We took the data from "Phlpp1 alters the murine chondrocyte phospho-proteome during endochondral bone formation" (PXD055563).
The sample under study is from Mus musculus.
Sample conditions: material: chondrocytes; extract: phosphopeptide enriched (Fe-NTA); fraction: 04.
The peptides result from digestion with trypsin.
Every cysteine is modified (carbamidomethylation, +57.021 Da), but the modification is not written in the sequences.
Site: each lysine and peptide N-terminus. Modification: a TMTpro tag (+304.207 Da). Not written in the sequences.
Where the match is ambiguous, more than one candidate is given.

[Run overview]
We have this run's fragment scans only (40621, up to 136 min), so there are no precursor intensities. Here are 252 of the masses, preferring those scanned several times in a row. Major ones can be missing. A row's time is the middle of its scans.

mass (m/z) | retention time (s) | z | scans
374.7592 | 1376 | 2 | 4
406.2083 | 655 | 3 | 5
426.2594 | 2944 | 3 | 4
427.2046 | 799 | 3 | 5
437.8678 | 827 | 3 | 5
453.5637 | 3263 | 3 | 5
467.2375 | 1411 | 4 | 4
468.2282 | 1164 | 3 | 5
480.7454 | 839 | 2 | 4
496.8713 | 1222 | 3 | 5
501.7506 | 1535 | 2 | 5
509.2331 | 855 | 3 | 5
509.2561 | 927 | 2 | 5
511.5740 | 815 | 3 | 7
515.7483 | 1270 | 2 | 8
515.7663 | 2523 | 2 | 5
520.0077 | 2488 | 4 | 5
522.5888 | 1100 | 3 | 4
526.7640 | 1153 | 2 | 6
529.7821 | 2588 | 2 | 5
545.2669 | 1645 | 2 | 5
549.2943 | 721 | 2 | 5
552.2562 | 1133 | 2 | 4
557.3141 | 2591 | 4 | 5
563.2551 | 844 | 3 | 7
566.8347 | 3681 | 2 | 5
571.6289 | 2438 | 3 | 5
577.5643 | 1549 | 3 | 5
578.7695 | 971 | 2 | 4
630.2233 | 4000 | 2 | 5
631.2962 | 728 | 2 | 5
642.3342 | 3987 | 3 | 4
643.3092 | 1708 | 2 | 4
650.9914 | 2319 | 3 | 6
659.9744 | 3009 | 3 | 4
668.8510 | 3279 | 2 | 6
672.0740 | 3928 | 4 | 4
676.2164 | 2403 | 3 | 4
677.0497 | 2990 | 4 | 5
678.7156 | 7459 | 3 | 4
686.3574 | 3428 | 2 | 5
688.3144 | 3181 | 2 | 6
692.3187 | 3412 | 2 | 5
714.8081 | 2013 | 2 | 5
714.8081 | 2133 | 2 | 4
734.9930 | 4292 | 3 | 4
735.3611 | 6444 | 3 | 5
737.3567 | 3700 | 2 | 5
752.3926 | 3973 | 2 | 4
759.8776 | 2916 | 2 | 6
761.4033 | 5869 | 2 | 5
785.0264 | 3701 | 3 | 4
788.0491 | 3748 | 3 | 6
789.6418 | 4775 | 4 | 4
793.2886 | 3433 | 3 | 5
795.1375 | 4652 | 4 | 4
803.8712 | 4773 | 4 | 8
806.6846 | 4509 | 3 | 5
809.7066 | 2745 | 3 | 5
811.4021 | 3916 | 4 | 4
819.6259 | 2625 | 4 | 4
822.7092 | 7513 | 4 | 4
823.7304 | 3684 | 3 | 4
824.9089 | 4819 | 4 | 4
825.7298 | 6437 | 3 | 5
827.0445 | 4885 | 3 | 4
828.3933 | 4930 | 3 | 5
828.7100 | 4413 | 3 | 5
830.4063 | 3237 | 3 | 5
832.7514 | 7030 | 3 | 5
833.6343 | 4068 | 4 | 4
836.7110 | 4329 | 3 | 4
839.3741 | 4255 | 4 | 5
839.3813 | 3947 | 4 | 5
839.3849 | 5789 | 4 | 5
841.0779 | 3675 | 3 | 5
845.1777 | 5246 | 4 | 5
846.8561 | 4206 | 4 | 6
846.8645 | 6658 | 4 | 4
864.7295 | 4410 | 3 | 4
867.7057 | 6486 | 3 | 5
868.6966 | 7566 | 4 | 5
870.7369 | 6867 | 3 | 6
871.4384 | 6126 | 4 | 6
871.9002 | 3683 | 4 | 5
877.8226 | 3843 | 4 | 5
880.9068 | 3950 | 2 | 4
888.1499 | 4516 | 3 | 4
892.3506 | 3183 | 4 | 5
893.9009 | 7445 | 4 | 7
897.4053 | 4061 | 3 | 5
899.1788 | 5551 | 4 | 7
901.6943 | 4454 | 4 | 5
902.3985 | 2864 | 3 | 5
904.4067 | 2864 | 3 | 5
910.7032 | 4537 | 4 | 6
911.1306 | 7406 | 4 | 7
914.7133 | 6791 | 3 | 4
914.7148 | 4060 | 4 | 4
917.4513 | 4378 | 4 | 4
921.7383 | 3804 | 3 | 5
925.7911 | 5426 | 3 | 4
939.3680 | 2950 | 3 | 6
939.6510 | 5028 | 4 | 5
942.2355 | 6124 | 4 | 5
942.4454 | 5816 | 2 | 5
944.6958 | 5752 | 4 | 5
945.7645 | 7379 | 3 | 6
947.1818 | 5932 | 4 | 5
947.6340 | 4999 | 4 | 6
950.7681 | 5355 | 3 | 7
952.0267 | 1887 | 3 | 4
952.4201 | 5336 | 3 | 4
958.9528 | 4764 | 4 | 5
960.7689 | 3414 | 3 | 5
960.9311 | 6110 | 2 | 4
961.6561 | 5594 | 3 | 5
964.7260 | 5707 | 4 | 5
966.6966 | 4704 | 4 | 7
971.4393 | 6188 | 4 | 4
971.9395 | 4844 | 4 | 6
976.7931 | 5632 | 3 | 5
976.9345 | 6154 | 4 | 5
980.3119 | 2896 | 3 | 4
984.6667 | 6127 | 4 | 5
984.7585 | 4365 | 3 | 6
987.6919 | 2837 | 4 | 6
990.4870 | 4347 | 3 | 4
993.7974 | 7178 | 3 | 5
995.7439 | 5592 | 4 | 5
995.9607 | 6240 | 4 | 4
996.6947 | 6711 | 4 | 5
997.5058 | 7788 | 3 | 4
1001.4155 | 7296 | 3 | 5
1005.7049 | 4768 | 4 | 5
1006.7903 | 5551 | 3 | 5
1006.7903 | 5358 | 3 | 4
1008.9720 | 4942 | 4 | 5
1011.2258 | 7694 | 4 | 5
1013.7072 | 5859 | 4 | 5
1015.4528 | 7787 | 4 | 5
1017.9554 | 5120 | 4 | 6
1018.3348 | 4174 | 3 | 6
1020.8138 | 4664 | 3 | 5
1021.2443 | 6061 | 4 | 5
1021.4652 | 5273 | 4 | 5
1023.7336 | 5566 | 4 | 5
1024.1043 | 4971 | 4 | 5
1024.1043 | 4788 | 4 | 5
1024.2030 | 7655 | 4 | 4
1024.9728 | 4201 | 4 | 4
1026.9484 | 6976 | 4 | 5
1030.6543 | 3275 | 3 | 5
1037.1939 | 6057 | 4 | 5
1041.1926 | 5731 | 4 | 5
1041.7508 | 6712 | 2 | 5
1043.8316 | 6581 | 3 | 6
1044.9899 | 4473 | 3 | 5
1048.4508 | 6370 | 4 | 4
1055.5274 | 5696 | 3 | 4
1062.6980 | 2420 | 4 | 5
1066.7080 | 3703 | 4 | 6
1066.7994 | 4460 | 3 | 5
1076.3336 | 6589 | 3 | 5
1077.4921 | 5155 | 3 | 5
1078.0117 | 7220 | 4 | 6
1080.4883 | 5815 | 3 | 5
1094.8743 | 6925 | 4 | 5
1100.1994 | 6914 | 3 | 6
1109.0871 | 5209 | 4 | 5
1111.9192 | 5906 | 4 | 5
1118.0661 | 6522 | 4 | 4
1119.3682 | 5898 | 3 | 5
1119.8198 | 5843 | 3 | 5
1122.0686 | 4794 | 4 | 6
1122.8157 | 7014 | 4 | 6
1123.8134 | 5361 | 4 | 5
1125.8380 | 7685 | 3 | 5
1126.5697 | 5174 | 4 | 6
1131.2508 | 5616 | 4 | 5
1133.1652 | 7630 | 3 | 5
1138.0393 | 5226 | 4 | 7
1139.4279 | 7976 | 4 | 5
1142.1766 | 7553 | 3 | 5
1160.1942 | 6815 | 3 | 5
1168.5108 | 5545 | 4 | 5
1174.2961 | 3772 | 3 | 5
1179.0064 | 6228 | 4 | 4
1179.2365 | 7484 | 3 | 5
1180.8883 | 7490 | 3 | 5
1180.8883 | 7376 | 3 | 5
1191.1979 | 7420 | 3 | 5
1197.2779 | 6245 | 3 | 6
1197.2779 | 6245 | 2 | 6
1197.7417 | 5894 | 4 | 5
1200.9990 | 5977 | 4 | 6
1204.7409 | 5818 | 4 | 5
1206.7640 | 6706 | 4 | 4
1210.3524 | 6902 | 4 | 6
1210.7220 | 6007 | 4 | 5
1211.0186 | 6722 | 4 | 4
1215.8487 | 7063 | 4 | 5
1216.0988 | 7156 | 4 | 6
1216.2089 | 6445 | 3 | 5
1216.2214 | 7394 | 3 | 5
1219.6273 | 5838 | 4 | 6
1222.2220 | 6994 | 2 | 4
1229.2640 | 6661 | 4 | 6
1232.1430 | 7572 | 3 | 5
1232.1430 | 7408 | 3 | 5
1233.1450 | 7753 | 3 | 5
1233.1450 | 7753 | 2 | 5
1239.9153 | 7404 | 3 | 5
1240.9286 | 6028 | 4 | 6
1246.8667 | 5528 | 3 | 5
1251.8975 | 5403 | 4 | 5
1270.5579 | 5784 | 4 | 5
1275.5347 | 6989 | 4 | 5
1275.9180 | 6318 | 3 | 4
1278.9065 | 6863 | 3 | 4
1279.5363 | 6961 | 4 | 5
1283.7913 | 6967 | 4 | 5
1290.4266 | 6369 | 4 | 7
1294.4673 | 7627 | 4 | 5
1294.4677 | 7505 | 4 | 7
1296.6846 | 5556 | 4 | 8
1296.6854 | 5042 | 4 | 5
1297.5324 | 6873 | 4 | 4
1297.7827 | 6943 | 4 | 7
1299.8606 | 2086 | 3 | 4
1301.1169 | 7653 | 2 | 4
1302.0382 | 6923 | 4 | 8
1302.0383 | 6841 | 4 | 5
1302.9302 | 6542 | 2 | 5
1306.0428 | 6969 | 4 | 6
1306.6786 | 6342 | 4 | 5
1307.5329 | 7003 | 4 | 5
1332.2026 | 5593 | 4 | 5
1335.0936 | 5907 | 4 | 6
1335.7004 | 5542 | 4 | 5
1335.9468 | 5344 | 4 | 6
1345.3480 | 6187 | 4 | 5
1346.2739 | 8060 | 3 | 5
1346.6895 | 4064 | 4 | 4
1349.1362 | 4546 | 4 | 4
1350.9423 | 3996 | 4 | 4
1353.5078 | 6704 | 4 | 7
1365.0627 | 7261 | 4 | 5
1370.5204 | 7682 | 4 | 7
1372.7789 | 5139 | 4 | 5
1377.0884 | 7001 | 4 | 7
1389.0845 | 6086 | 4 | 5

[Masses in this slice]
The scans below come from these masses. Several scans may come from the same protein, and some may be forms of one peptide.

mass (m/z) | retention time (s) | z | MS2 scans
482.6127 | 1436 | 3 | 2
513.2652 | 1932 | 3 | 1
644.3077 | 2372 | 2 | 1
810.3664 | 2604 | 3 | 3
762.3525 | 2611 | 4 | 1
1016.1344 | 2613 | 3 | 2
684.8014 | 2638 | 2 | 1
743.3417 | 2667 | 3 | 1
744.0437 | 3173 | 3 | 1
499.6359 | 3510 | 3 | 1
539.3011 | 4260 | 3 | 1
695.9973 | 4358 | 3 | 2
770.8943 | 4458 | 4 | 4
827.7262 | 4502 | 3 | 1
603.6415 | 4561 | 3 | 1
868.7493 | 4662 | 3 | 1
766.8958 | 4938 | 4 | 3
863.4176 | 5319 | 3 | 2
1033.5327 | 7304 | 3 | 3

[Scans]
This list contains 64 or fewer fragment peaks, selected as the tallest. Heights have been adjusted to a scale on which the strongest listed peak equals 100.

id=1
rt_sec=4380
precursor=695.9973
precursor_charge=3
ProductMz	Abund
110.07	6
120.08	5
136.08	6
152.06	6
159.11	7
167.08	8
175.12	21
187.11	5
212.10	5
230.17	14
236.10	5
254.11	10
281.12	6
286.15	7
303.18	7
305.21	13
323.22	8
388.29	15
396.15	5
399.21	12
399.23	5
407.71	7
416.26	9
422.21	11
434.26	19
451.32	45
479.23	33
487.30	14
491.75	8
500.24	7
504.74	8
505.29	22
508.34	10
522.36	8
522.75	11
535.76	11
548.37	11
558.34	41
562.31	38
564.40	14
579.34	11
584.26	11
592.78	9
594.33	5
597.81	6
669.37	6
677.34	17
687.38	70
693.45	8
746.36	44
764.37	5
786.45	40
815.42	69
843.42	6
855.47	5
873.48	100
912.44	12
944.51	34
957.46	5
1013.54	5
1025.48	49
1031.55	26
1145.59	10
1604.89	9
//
Proposed sequence: EAGDS[Phospho]PNSASVEAALQR [confident, 99%]
From: Integrator complex assembly factor BRAT1 (Brat1, Q8C3R1)
Fragment ions: 159.11 int. SV-CO, 175.12 y(1), 187.11 int. SV, 212.10 int. PN, 286.15 y(2)-NH3, 303.18 y(2), 305.21 tag ion, 399.23 y(3)-NH3, 416.26 y(3), 434.26 b(1), 487.30 y(4), 505.29 b(2), 558.34 y(5), 562.31 b(3), 669.37 y(6)-H2O, 677.34 b(4), 687.38 y(6), 746.36 b(5)-H3PO4, 786.45 y(7), 843.42 b(6)-H3PO4, 855.47 y(8)-H2O, 873.48 y(8), 944.51 y(9), 957.46 b(7)-H3PO4, 1013.54 y(10)-H2O, 1031.55 y(10), 1145.59 y(11)

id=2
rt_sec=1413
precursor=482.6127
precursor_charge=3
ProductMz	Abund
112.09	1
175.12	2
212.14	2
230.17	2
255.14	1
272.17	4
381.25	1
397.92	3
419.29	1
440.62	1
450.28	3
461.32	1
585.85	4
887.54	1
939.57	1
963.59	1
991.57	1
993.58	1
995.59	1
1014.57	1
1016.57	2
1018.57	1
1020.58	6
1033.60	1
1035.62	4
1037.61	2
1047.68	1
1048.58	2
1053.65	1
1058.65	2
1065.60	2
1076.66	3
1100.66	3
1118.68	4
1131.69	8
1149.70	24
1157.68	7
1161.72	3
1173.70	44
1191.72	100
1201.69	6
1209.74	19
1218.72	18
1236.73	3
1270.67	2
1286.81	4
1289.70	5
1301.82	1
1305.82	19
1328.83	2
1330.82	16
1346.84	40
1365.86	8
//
Proposed sequence: RGS[Phospho]GKPR [leaning, 80%]
From: Afadin (Afdn, Q9QZQ1), if the peptide is right
Fragment ions: 112.09 imm. R-NH3, 175.12 y(1), 255.14 y(2)-NH3, 272.17 y(2), 381.25 y(4)^2, 461.32 b(1), 887.54 y(6)-H3PO4, 1076.66 b(5)-H3PO4

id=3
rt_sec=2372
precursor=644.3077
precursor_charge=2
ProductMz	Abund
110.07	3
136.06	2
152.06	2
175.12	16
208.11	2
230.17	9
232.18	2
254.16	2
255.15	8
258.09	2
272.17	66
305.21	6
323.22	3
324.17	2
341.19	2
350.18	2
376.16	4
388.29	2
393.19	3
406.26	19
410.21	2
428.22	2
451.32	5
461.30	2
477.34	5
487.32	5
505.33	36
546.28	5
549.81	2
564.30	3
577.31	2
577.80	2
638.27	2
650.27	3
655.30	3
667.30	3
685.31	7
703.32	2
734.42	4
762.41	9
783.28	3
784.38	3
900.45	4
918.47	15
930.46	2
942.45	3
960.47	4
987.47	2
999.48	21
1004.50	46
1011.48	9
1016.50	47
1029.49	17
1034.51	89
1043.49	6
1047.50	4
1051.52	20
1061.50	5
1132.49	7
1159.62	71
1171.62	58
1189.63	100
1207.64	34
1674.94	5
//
Proposed sequence: TVPCSS[Phospho]PR [confident, 98%]
From: Integrator complex assembly factor BRAT1 (Brat1, Q8C3R1)
Fragment ions: 175.12 y(1), 254.16 y(2)-H2O, 255.15 y(2)-NH3, 272.17 y(2), 305.21 tag ion, 341.19 y(3)-H3PO4, 406.26 b(1), 428.22 y(4)-H3PO4, 477.34 a(2), 487.32 b(2)-H2O, 505.33 b(2), 685.31 y(6)-H3PO4, 734.42 a(4), 762.41 b(4), 783.28 y(6), 784.38 y(7)-H3PO4, 918.47 b(6)-H3PO4

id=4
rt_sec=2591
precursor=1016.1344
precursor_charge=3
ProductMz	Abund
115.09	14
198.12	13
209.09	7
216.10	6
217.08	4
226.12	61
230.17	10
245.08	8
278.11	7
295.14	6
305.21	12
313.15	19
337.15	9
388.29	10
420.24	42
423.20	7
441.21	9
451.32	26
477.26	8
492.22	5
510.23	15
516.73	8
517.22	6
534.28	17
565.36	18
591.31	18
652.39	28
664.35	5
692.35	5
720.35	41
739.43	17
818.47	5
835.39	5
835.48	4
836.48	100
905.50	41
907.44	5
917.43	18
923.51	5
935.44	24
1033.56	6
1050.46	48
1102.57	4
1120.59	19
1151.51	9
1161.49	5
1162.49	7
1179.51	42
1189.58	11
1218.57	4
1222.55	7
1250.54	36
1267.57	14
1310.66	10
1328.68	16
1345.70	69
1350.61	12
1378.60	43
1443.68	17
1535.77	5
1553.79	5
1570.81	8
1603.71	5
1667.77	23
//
Proposed sequence: DGGGENTDEAQPQPQSQS[Phospho]PSSNK [fairly confident, 90%] or DGGGENTDEAQPQPQS[Phospho]QSPSSNK [doubtful, 5%]
From: Serine/threonine-protein phosphatase 2A 56 kDa regulatory subunit (Ppp2r5d, Q7TNL5)
Fragment ions for the first candidate: 198.12 int. QP-CO, 216.10 int. NT, 217.08 int. TD, 226.12 int. QP, 245.08 int. DE, 295.14 int. PQS-H2O, 305.21 tag ion, 313.15 int. PQS, 420.24 b(1), 441.21 int. QPQS, 451.32 y(1), 477.26 b(2), 534.28 b(3), 565.36 y(2), 591.31 b(4), 652.39 y(3), 692.35 a(5), 720.35 b(5), 739.43 y(4), 818.47 y(5)-H2O, 836.48 y(5), 905.50 y(6)-H3PO4, 907.44 a(7), 917.43 b(7)-H2O, 935.44 b(7), 1033.56 y(7)-H3PO4, 1050.46 b(8), 1120.59 y(8)-H3PO4, 1151.51 a(9), 1161.49 b(9)-H2O, 1162.49 b(9)-NH3, 1179.51 b(9), 1218.57 y(8), 1222.55 a(10), 1250.54 b(10), 1345.70 y(10)-H3PO4, 1350.61 a(11), 1378.60 b(11), 1443.68 y(10), 1570.81 y(12)-H3PO4, 1603.71 b(13)

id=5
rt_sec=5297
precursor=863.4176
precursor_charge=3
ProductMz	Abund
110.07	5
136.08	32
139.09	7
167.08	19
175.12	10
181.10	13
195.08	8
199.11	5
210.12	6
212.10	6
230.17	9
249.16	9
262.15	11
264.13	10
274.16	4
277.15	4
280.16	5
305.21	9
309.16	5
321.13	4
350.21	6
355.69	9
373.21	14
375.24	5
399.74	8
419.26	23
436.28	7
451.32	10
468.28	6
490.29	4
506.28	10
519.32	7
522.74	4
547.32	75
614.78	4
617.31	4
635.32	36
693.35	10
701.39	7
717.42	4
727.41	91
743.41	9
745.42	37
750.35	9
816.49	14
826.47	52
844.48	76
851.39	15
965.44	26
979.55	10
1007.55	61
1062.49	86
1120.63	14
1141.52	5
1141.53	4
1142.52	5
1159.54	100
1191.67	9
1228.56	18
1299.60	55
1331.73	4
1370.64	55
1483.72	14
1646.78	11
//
Proposed sequence: NQPTVYIAAS[Phospho]PPNTDEMISR [confident, 99%]
From: TGF-beta-activated kinase 1 and MAP3K7-binding protein 2 (Tab2, Q99K90)
Fragment ions: 136.08 imm. Y, 175.12 y(1), 181.10 int. PT-H2O, 199.11 int. PT, 212.10 int. PN, 249.16 int. YI-CO, 262.15 y(2), 277.15 int. YI, 305.21 tag ion, 309.16 y(5)-H2O^2, 375.24 y(3), 419.26 b(1), 506.28 y(4), 519.32 a(2), 522.74 y(9)-H2O^2, 547.32 b(2), 614.78 y(11)-H3PO4^2, 617.31 y(5)-H2O, 635.32 y(5), 717.42 a(4), 727.41 b(4)-H2O, 745.42 b(4), 750.35 y(6), 816.49 a(5), 826.47 b(5)-H2O, 844.48 b(5), 851.39 y(7), 965.44 y(8), 979.55 a(6), 1007.55 b(6), 1062.49 y(9), 1120.63 b(7), 1141.53 y(10)-H2O, 1142.52 y(10)-NH3, 1159.54 y(10), 1191.67 b(8), 1228.56 y(11)-H3PO4, 1299.60 y(12)-H3PO4, 1331.73 b(10)-H3PO4, 1370.64 y(13)-H3PO4, 1483.72 y(14)-H3PO4, 1646.78 y(15)-H3PO4

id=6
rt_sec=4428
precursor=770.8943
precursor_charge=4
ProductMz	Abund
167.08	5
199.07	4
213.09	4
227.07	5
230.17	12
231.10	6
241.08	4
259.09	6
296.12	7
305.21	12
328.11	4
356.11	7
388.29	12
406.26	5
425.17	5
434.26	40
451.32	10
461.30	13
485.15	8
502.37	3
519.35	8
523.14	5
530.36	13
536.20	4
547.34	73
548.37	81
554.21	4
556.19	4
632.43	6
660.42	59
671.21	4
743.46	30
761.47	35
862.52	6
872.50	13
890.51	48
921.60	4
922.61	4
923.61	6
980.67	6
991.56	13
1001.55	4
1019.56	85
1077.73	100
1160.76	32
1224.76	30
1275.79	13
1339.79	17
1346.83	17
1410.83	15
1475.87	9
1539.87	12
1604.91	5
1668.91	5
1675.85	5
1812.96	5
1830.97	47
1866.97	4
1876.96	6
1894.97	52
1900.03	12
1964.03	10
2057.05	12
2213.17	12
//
Proposed sequence: EIITEEPS[Phospho]EEEADM[Oxidation]PKPK [confident, 99%]
From: Nucleolar RNA helicase 2 (Ddx21, Q9JIK5)
Fragment ions: 213.09 int. TE-H2O, 231.10 int. TE, 241.08 int. EE-H2O, 259.09 int. EE, 305.21 tag ion, 406.26 a(1), 434.26 b(1), 451.32 y(1), 519.35 a(2), 523.14 int. EEPS[Phospho], 530.36 y(2)-H2O, 547.34 b(2), 548.37 y(2), 632.43 a(3), 660.42 b(3), 743.46 b(4)-H2O, 761.47 b(4), 862.52 a(5), 872.50 b(5)-H2O, 890.51 b(5), 980.67 y(3), 991.56 a(6), 1001.55 b(6)-H2O, 1019.56 b(6), 1077.73 y(4), 1160.76 y(5)-CH4SO, 1224.76 y(5), 1275.79 y(6)-CH4SO, 1339.79 y(6), 1346.83 y(7)-CH4SO, 1410.83 y(7), 1475.87 y(8)-CH4SO, 1539.87 y(8), 1604.91 y(9)-CH4SO, 1668.91 y(9), 1866.97 y(11)-H3PO4, 1964.03 y(12)-H3PO4

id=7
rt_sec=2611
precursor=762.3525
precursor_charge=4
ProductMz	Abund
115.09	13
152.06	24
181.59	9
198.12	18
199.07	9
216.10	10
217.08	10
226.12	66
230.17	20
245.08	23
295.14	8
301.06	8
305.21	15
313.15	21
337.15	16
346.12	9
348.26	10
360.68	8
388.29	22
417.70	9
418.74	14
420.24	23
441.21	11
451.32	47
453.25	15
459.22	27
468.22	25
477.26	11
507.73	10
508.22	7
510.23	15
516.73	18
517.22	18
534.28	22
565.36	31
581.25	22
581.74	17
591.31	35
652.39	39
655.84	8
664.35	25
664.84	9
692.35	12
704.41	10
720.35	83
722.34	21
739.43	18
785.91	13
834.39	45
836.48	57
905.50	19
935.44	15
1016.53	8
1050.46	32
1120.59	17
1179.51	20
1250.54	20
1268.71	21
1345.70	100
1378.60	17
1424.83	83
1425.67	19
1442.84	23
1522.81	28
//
Same neutral mass as scan 4, at another charge and at about the same time. The peaks in common include scan 4's b(9), b(10), b(11), y(1), y(2), y(3), y(4) and y(5).
Proposed sequence: DGGGENTDEAQPQPQSQS[Phospho]PSSNK [confident, 99%]
From: Serine/threonine-protein phosphatase 2A 56 kDa regulatory subunit (Ppp2r5d, Q7TNL5)
Fragment ions: 198.12 int. QP-CO, 199.07 int. TD-H2O, 216.10 int. NT, 217.08 int. TD, 226.12 int. QP, 245.08 int. DE, 295.14 int. PQS-H2O, 305.21 tag ion, 313.15 int. PQS, 346.12 int. TDE, 418.74 y(5)^2, 420.24 b(1), 441.21 int. QPQS, 451.32 y(1), 453.25 y(6)-H3PO4^2, 477.26 b(2), 534.28 b(3), 565.36 y(2), 591.31 b(4), 652.39 y(3), 692.35 a(5), 720.35 b(5), 722.34 y(10)^2, 739.43 y(4), 785.91 y(12)-H3PO4^2, 834.39 b(6), 836.48 y(5), 905.50 y(6)-H3PO4, 935.44 b(7), 1050.46 b(8), 1120.59 y(8)-H3PO4, 1179.51 b(9), 1250.54 b(10), 1345.70 y(10)-H3PO4, 1378.60 b(11), 1425.67 y(10)-H2O

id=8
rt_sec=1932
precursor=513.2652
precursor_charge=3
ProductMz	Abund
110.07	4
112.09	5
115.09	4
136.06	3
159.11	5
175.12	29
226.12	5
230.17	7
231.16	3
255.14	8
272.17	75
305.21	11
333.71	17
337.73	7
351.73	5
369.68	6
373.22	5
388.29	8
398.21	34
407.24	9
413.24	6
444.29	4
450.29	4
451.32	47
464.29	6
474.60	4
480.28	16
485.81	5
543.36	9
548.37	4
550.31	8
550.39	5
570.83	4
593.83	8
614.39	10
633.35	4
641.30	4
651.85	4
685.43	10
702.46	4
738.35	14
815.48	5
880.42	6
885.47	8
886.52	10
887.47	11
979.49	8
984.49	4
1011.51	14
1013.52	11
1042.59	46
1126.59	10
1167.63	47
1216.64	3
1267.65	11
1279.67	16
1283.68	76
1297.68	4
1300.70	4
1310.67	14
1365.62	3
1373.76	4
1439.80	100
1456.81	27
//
Proposed sequence: RVAAPQDGS[Phospho]PR [confident, 99%]
From: Steroid receptor RNA activator 1 (Sra1, Q80VJ2)
Fragment ions: 112.09 imm. R-NH3, 175.12 y(1), 231.16 b(1)^2, 255.14 y(2)-NH3, 272.17 y(2), 305.21 tag ion, 351.73 b(4)^2, 369.68 y(7)-H3PO4^2, 398.21 y(4)-H3PO4, 464.29 b(6)^2, 543.36 b(2)-NH3, 550.31 b(8)^2, 614.39 b(3)-NH3, 633.35 b(10)-H3PO4^2, 641.30 y(6)-H3PO4, 685.43 b(4)-NH3, 702.46 b(4), 738.35 y(7)-H3PO4, 880.42 y(9)-H3PO4, 979.49 y(10)-H3PO4, 1042.59 b(7)

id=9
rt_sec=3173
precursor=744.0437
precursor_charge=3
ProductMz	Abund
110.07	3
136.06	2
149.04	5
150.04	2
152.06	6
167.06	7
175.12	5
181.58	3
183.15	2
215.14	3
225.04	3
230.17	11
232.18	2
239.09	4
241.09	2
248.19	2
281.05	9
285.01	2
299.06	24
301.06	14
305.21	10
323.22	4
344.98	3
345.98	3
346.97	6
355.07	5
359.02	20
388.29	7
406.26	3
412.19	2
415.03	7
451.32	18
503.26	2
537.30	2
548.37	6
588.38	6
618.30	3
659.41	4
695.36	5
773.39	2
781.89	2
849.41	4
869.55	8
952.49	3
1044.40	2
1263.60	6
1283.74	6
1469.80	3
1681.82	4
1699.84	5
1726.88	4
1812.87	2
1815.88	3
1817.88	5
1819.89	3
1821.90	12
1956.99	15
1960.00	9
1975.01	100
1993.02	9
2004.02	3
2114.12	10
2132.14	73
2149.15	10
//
Proposed sequence: TMGS[Phospho]ADREEPIAHK [fairly confident, 90%]
From: Nuclear factor of activated T-cells c2 isoform IA-IIL-deltaXa (Nfatc2, B5B2Q2)
Fragment ions: 110.07 imm. H, 305.21 tag ion, 406.26 b(1), 451.32 y(1), 503.26 b(7)-H3PO4^2, 537.30 b(2), 588.38 y(2), 659.41 y(3), 849.41 b(6)-H3PO4, 869.55 y(5), 1263.60 b(9)-H3PO4, 1283.74 y(8), 1469.80 y(10), 1681.82 b(13)-H3PO4, 1726.88 y(13)-H3PO4

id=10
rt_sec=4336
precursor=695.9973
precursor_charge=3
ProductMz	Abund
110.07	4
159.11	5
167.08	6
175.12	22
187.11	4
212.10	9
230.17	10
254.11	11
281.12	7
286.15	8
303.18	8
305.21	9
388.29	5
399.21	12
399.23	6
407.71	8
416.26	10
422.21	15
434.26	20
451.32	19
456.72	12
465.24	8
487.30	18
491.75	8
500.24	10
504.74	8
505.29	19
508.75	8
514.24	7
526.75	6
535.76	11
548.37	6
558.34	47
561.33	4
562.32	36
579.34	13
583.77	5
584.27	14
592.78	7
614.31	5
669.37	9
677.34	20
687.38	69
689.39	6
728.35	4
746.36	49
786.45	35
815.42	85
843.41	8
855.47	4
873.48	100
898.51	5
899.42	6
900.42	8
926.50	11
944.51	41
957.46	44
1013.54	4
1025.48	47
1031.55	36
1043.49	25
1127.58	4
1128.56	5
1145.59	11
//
The same precursor as scan 1. The peaks in common include that scan's y(4), y(5), y(6), y(7), y(8), y(9), y(10) and y(11).
Proposed sequence: EAGDS[Phospho]PNSASVEAALQR [confident, 99%]
From: Integrator complex assembly factor BRAT1 (Brat1, Q8C3R1)
Fragment ions: 159.11 int. SV-CO, 175.12 y(1), 187.11 int. SV, 212.10 int. PN, 286.15 y(2)-NH3, 303.18 y(2), 305.21 tag ion, 399.23 y(3)-NH3, 416.26 y(3), 434.26 b(1), 487.30 y(4), 505.29 b(2), 558.34 y(5), 562.32 b(3), 669.37 y(6)-H2O, 677.34 b(4), 687.38 y(6), 746.36 b(5)-H3PO4, 786.45 y(7), 843.41 b(6)-H3PO4, 855.47 y(8)-H2O, 873.48 y(8), 926.50 y(9)-H2O, 944.51 y(9), 957.46 b(7)-H3PO4, 1013.54 y(10)-H2O, 1031.55 y(10), 1043.49 precursor^2, 1127.58 y(11)-H2O, 1128.56 y(11)-NH3, 1145.59 y(11)

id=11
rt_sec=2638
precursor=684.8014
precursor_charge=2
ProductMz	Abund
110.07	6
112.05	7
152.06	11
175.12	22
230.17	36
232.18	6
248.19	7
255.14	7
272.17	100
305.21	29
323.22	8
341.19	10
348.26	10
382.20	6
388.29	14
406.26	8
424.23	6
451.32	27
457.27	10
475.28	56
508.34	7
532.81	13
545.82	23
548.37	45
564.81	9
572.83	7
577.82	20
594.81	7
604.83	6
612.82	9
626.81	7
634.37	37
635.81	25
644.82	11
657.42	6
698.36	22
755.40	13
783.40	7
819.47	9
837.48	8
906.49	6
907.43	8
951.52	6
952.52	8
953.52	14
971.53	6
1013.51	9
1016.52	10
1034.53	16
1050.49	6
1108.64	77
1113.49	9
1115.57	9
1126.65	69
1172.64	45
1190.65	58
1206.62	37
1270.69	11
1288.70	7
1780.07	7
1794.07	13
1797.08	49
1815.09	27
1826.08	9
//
Proposed sequence: TS[Phospho]PIM[Oxidation]S[Phospho]PR [confident, 99%]
From: Nuclear factor of activated T-cells c2 isoform IA-IIL-deltaXa (Nfatc2, B5B2Q2)
Fragment ions: 175.12 y(1), 255.14 y(2)-NH3, 272.17 y(2), 305.21 tag ion, 341.19 y(3)-H3PO4, 406.26 b(1), 475.28 b(2)-H3PO4, 635.81 precursor-H3PO4^2, 698.36 y(6)-H3PO4, 755.40 a(4), 783.40 b(4)

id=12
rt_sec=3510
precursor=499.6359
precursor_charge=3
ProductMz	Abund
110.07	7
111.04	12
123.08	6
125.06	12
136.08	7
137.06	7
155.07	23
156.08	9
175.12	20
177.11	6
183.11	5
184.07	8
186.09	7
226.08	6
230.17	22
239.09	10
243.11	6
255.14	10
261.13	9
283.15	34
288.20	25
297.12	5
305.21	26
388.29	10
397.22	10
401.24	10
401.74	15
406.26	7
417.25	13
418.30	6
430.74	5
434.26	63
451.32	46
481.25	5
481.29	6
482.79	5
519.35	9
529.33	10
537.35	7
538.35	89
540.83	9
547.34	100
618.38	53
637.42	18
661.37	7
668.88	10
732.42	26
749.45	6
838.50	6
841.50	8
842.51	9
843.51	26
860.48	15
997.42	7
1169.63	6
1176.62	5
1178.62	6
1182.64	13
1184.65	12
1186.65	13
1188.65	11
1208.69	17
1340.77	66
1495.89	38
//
Proposed sequence: ELANQVSK [confident, 99%]
From: Nucleolar RNA helicase 2 (Ddx21, Q9JIK5)
Fragment ions: 186.09 int. AN, 243.11 int. NQ, 305.21 tag ion, 406.26 a(1), 434.26 b(1), 451.32 y(1), 519.35 a(2), 529.33 b(2)-H2O, 538.35 y(2), 547.34 b(2), 618.38 b(3), 637.42 y(3), 732.42 b(4), 860.48 b(5)

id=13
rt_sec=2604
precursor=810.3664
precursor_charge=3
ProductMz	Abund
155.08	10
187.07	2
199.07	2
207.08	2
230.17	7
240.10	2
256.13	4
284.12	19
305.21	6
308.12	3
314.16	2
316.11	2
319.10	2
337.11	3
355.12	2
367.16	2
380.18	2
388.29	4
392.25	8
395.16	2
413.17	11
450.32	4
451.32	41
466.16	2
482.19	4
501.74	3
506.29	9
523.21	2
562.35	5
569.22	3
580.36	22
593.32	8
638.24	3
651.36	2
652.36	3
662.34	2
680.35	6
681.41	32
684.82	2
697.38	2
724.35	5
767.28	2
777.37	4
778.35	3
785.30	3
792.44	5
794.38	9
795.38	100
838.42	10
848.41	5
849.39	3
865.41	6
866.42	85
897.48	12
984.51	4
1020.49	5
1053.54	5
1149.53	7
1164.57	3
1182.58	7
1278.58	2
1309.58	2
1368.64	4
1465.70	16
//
Proposed sequence: SNSSDAPGEES[Phospho]SSETEK [fairly confident, 95%] or SNSSDAPGEESS[Phospho]SETEK [doubtful, 5%]
From: Nucleolar RNA helicase 2 (Ddx21, Q9JIK5)
Fragment ions for the first candidate: 155.08 int. PG, 187.07 int. DA, 284.12 int. DAP, 305.21 tag ion, 316.11 int. GEE, 392.25 b(1), 413.17 int. PGEE, 451.32 y(1), 506.29 b(2), 562.35 y(2)-H2O, 580.36 y(2), 593.32 b(3), 652.36 a(4), 662.34 b(4)-H2O, 680.35 b(4), 681.41 y(3), 684.82 y(10)-H3PO4^2, 777.37 b(5)-H2O, 778.35 b(5)-NH3, 792.44 y(4)-H2O, 795.38 b(5), 838.42 a(6), 848.41 b(6)-H2O, 849.39 b(6)-NH3, 866.42 b(6), 897.48 y(5), 984.51 y(6), 1020.49 b(8), 1053.54 y(7)-H3PO4, 1149.53 b(9), 1182.58 y(8)-H3PO4, 1278.58 b(10), 1368.64 y(10)-H3PO4, 1465.70 y(11)-H3PO4

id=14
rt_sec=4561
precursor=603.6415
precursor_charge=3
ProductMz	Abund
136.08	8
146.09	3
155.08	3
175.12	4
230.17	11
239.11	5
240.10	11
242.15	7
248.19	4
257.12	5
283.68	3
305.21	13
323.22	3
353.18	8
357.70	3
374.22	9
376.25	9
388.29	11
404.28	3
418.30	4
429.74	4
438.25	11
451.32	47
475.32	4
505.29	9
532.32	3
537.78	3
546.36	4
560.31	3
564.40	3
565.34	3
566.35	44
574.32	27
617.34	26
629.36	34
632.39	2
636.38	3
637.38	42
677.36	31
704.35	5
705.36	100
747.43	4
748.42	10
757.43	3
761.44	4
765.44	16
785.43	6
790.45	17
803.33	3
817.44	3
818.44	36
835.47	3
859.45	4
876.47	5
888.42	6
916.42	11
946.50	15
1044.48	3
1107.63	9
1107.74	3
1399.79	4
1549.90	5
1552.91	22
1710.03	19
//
Proposed sequence: AES[Phospho]MLQQADK [confident, 99%]
From: Plastin-3 (Pls3, Q99K51)
Fragment ions: 242.15 int. LQ, 257.12 int. QQ, 283.68 y(2)^2, 305.21 tag ion, 374.22 y(4)-H2O^2, 376.25 b(1), 438.25 y(5)-H2O^2, 451.32 y(1), 505.29 b(2), 560.31 y(7)-H2O^2, 566.35 y(2), 574.32 b(3)-H3PO4, 637.38 y(3), 705.36 b(4)-H3PO4, 747.43 y(4)-H2O, 748.42 y(4)-NH3, 765.44 y(4), 803.33 b(4), 818.44 b(5)-H3PO4, 876.47 y(5)-NH3, 888.42 a(5), 916.42 b(5), 946.50 b(6)-H3PO4, 1044.48 b(6)

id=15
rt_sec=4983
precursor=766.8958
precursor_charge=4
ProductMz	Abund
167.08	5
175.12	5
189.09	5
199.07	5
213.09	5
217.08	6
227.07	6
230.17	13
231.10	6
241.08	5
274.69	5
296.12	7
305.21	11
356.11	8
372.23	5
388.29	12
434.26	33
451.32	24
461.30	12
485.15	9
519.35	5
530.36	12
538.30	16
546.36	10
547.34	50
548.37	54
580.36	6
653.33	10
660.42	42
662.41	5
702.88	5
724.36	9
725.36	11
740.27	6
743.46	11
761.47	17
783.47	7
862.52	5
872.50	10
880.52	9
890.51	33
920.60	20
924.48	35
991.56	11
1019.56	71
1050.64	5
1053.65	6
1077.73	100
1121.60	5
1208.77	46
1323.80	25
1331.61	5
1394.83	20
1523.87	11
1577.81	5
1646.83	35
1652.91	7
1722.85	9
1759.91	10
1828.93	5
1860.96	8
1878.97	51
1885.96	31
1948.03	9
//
Relative to scan 6, the neutral mass is about 15.99 Da lighter. Shared peaks include scan 6's b(2), b(3), b(4), b(5), b(6), y(1), y(2) and y(4). Shifted by that mass: that scan's y(5) to 1208.77, y(6) to 1323.80, y(7) to 1394.83, y(8) to 1523.87, y(9) to 1652.91.
Proposed sequence: EIITEEPS[Phospho]EEEADMPKPK [confident, 99%]
From: Nucleolar RNA helicase 2 (Ddx21, Q9JIK5)
Fragment ions: 213.09 int. TE-H2O, 231.10 int. TE, 274.69 y(2)^2, 305.21 tag ion, 434.26 b(1), 451.32 y(1), 519.35 a(2), 530.36 y(2)-H2O, 547.34 b(2), 548.37 y(2), 660.42 b(3), 743.46 b(4)-H2O, 761.47 b(4), 862.52 a(5), 872.50 b(5)-H2O, 890.51 b(5), 991.56 a(6), 1019.56 b(6), 1077.73 y(4), 1208.77 y(5), 1323.80 y(6), 1394.83 y(7), 1523.87 y(8), 1652.91 y(9), 1948.03 y(12)-H3PO4

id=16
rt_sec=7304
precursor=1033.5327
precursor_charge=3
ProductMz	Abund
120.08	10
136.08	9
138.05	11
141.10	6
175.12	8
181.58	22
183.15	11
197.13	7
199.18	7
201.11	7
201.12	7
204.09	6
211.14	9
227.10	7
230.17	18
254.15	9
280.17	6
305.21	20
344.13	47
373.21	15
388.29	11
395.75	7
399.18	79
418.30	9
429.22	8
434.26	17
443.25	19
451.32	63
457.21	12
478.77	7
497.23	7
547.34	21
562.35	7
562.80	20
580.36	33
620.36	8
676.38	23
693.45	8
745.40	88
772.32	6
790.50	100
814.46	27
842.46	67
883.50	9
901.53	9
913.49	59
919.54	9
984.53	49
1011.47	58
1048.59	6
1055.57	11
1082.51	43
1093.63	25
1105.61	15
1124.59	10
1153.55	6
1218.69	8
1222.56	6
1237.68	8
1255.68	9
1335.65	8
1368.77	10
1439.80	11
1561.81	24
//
Proposed sequence: ELES[Phospho]PAAASLLAPMDLGEEPLEK [confident, 99%]
From: Ectonucleotide pyrophosphatase/phosphodiesterase family member 1 (Enpp1, P06802)
Fragment ions: 183.15 int. PL-CO, 201.12 int. SL, 211.14 int. PL, 227.10 int. EP, 305.21 tag ion, 344.13 int. PMD, 395.75 y(4)^2, 434.26 b(1), 451.32 y(1), 457.21 int. PMDL, 547.34 b(2), 562.35 y(2)-H2O, 580.36 y(2), 676.38 b(3), 693.45 y(3), 745.40 b(4)-H3PO4, 790.50 y(4), 842.46 b(5)-H3PO4, 901.53 y(5)-H2O, 913.49 b(6)-H3PO4, 919.54 y(5), 984.53 b(7)-H3PO4, 1011.47 b(6), 1048.59 y(6), 1055.57 b(8)-H3PO4, 1082.51 b(7), 1105.61 y(7), 1153.55 b(8), 1218.69 y(8), 1222.56 b(9)-H2O, 1255.68 b(10)-H3PO4, 1335.65 b(10)-H2O, 1368.77 b(11)-H3PO4, 1439.80 b(12)-H3PO4, 1561.81 y(11)

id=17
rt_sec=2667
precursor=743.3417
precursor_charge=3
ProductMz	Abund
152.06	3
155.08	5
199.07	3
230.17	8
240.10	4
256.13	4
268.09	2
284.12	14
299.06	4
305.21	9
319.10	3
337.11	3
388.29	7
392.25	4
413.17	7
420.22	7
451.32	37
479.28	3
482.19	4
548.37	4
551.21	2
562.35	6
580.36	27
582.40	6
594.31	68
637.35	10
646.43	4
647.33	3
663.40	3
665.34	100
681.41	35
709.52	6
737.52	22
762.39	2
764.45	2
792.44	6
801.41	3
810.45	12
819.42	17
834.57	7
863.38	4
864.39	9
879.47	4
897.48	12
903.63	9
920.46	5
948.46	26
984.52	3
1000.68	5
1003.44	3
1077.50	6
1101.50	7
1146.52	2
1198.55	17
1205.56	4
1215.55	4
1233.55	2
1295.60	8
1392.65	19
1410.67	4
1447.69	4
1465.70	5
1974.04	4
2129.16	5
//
Relative to scan 13, the neutral mass is about 201.07 Da lighter. Recurring here: scan 13's b(1), y(1), y(2), y(3), y(5) and y(6). Shifted by that mass: that scan's b(4) to 479.28 (b(2) here), b(5) to 594.31 (b(3) here), b(6) to 665.34 (b(4) here), b(8) to 819.42 (b(6) here), b(9) to 948.46 (b(7) here).
Proposed sequence: SSDAPGEES[Phospho]SSETEK [fairly confident, 95%]
From: Nucleolar RNA helicase 2 (Ddx21, Q9JIK5)
Fragment ions: 155.08 int. PG, 284.12 int. DAP, 305.21 tag ion, 392.25 b(1), 413.17 int. PGEE, 451.32 y(1), 479.28 b(2), 562.35 y(2)-H2O, 580.36 y(2), 594.31 b(3), 637.35 a(4), 647.33 b(4)-H2O, 663.40 y(3)-H2O, 665.34 b(4), 681.41 y(3), 762.39 b(5), 792.44 y(4)-H2O, 801.41 b(6)-H2O, 810.45 y(4), 819.42 b(6), 879.47 y(5)-H2O, 897.48 y(5), 920.46 a(7), 948.46 b(7), 984.52 y(6), 1077.50 b(8), 1146.52 b(9)-H3PO4, 1233.55 b(10)-H3PO4, 1465.70 y(11)-H3PO4

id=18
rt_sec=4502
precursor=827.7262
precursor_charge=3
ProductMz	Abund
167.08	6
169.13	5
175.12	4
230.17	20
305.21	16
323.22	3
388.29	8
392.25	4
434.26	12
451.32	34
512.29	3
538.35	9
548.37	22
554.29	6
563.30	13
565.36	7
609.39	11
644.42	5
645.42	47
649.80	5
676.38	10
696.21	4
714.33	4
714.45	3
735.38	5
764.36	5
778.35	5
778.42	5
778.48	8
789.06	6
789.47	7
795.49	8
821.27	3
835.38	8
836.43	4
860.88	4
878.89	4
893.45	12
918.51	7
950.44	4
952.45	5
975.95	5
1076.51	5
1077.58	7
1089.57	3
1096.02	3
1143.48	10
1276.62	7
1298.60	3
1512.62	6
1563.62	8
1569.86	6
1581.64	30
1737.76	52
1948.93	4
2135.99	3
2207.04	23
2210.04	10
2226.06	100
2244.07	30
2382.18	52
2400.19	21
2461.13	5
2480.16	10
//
Proposed sequence: SGYLSS[Phospho]PEY[Phospho]PQPYPK [doubtful, 25%] or SGYLSS[Phospho]PEYPQPY[Phospho]PK [doubtful, 20%] or SGYLS[Phospho]SPEY[Phospho]PQPYPK [doubtful, 10%] or SGY[Phospho]LSS[Phospho]PEYPQPYPK [doubtful, 5%]
From: Mannan-binding lectin serine protease 2 (Masp2, Q91WP0), if the peptide is right
Fragment ions for the first candidate: 305.21 tag ion, 392.25 b(1), 451.32 y(1), 548.37 y(2), 835.38 y(10)^2, 878.89 y(11)^2, 1076.51 b(7), 1276.62 y(7)

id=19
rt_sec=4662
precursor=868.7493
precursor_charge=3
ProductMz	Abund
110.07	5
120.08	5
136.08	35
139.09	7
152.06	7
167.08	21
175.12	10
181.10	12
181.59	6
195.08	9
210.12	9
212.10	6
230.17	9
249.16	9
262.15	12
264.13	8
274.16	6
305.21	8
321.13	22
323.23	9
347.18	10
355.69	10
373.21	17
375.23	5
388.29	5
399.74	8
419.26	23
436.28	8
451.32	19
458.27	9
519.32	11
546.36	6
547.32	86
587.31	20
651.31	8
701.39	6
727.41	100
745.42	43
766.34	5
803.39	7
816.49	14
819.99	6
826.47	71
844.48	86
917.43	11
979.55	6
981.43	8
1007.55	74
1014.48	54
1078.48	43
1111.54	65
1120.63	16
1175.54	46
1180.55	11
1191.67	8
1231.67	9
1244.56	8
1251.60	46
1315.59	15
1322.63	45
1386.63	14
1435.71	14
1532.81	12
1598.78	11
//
Relative to scan 5, this peptide measures about 16.00 Da heavier. The peaks in common include that scan's b(4), b(5), b(6), b(7), b(8), y(1), y(2) and y(3). Shifted by that mass: scan 5's y(5) to 651.31, y(6) to 766.34, y(8) to 981.43, y(9) to 1078.48, y(10) to 1175.54.
Proposed sequence: NQPTVYIAAS[Phospho]PPNTDEM[Oxidation]ISR [confident, 99%]
From: TGF-beta-activated kinase 1 and MAP3K7-binding protein 2 (Tab2, Q99K90)
Fragment ions: 136.08 imm. Y, 175.12 y(1), 212.10 int. PN, 262.15 y(2), 305.21 tag ion, 375.23 y(3), 419.26 b(1), 458.27 y(4)-CH4SO, 519.32 a(2), 547.32 b(2), 587.31 y(5)-CH4SO, 651.31 y(5), 727.41 b(4)-H2O, 745.42 b(4), 766.34 y(6), 803.39 y(7)-CH4SO, 816.49 a(5), 826.47 b(5)-H2O, 844.48 b(5), 917.43 y(8)-CH4SO, 979.55 a(6), 981.43 y(8), 1007.55 b(6), 1014.48 y(9)-CH4SO, 1078.48 y(9), 1111.54 y(10)-CH4SO, 1120.63 b(7), 1175.54 y(10), 1191.67 b(8), 1244.56 y(11)-H3PO4, 1315.59 y(12)-H3PO4, 1386.63 y(13)-H3PO4

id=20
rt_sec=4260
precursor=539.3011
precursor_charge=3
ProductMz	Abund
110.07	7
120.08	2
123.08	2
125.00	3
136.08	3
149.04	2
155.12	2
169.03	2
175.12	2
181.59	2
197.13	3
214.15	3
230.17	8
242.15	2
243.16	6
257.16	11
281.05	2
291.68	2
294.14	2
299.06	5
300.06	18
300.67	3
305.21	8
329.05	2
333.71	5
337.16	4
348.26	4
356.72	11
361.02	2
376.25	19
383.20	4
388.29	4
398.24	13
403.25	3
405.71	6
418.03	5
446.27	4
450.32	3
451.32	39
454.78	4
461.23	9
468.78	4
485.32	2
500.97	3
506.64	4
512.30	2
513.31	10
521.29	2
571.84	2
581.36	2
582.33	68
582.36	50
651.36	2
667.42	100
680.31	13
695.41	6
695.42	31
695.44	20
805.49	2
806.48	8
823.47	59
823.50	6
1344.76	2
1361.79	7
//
Proposed sequence: AHS[Phospho]IQIMK [confident, 99%]
From: Large ribosomal subunit protein eL20 (Rpl18a, P62717)
Fragment ions: 110.07 imm. H, 214.15 int. IQ-CO, 242.15 int. IQ, 257.16 b(2)^2, 291.68 y(2)^2, 305.21 tag ion, 348.26 a(1), 376.25 b(1), 451.32 y(1), 461.23 b(5)^2, 468.78 b(6)-H3PO4^2, 485.32 a(2), 506.64 precursor-H3PO4^3, 513.31 b(2), 571.84 y(7)-H3PO4^2, 582.33 b(3)-H3PO4, 582.36 y(2), 680.31 b(3), 695.42 b(4)-H3PO4, 695.44 y(3), 805.49 y(4)-H2O, 806.48 y(4)-NH3, 823.47 b(5)-H3PO4, 823.50 y(4)

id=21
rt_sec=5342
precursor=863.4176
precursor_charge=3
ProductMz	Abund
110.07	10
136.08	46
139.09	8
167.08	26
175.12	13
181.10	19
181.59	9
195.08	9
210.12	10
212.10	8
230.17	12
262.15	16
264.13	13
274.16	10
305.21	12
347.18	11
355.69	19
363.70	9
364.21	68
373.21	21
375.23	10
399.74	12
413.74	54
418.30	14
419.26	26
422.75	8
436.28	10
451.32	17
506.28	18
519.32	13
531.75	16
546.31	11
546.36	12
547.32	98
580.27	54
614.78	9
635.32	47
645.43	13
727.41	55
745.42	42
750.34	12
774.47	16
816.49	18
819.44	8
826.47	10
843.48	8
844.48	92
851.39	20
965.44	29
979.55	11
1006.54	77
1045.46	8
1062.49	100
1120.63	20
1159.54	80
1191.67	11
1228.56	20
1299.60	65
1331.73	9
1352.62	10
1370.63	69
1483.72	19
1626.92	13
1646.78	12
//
The same precursor as scan 5. The peaks in common include scan 5's y(3), y(4), y(5), y(6), y(7), y(8), y(9) and y(10).
Proposed sequence: NQPTVYIAAS[Phospho]PPNTDEMISR [confident, 99%]
From: TGF-beta-activated kinase 1 and MAP3K7-binding protein 2 (Tab2, Q99K90)
Fragment ions: 136.08 imm. Y, 175.12 y(1), 212.10 int. PN, 262.15 y(2), 305.21 tag ion, 375.23 y(3), 419.26 b(1), 506.28 y(4), 519.32 a(2), 531.75 y(9)^2, 547.32 b(2), 580.27 y(10)^2, 614.78 y(11)-H3PO4^2, 635.32 y(5), 727.41 b(4)-H2O, 745.42 b(4), 750.34 y(6), 816.49 a(5), 826.47 b(5)-H2O, 844.48 b(5), 851.39 y(7), 965.44 y(8), 1045.46 y(9)-NH3, 1062.49 y(9), 1120.63 b(7), 1159.54 y(10), 1191.67 b(8), 1228.56 y(11)-H3PO4, 1299.60 y(12)-H3PO4, 1331.73 b(10)-H3PO4, 1370.63 y(13)-H3PO4, 1483.72 y(14)-H3PO4, 1646.78 y(15)-H3PO4

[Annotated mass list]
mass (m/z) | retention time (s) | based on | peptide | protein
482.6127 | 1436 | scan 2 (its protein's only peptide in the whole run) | RGS[Phospho]GKPR (uncertain) | Afdn, if the peptide is right (rests on one peptide)
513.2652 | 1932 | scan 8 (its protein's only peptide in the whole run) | RVAAPQDGS[Phospho]PR | Sra1 (rests on one peptide)
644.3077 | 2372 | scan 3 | TVPCSS[Phospho]PR | Brat1
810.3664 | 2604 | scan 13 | SNSSDAPGEES[Phospho]SSETEK (site uncertain) | Ddx21
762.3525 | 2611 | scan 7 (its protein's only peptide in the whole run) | DGGGENTDEAQPQPQSQS[Phospho]PSSNK | Ppp2r5d (rests on one peptide)
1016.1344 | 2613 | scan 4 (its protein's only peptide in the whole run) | DGGGENTDEAQPQPQSQS[Phospho]PSSNK (site uncertain) | Ppp2r5d (rests on one peptide)
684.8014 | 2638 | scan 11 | TS[Phospho]PIM[Oxidation]S[Phospho]PR | Nfatc2
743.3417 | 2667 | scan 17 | SSDAPGEES[Phospho]SSETEK | Ddx21
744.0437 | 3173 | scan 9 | TMGS[Phospho]ADREEPIAHK | Nfatc2
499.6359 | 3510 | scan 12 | ELANQVSK | Ddx21
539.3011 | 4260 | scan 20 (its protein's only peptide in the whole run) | AHS[Phospho]IQIMK | Rpl18a (rests on one peptide)
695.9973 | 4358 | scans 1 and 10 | EAGDS[Phospho]PNSASVEAALQR | Brat1
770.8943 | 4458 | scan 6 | EIITEEPS[Phospho]EEEADM[Oxidation]PKPK | Ddx21
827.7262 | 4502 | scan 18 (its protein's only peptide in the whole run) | SGYLSS[Phospho]PEY[Phospho]PQPYPK (only a guess) | Masp2, if the peptide is right (rests on one peptide)
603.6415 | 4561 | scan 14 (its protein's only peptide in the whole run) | AES[Phospho]MLQQADK | Pls3 (rests on one peptide)
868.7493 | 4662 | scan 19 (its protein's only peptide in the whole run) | NQPTVYIAAS[Phospho]PPNTDEM[Oxidation]ISR | Tab2 (rests on one peptide)
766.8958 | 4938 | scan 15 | EIITEEPS[Phospho]EEEADMPKPK | Ddx21
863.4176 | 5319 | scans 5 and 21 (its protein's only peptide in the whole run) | NQPTVYIAAS[Phospho]PPNTDEMISR | Tab2 (rests on one peptide)
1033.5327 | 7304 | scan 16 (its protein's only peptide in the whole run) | ELES[Phospho]PAAASLLAPMDLGEEPLEK | Enpp1 (rests on one peptide)

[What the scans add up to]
- Scans 1, 3 and 10: 2 peptides of Integrator complex assembly factor BRAT1 (Brat1, Q8C3R1). These scans cover residues 731-755 of its 822 residues.
- Scans 6, 12, 13, 15 and 17: 4 peptides of Nucleolar RNA helicase 2 (Ddx21, Q9JIK5). These scans cover residues 111-128, 233-249 and 343-350 of its 851 residues.
- Scans 9 and 11: 2 peptides of Nuclear factor of activated T-cells c2 isoform IA-IIL-deltaXa (Nfatc2, B5B2Q2). These scans cover residues 17-30 and 198-205 of its 907 residues.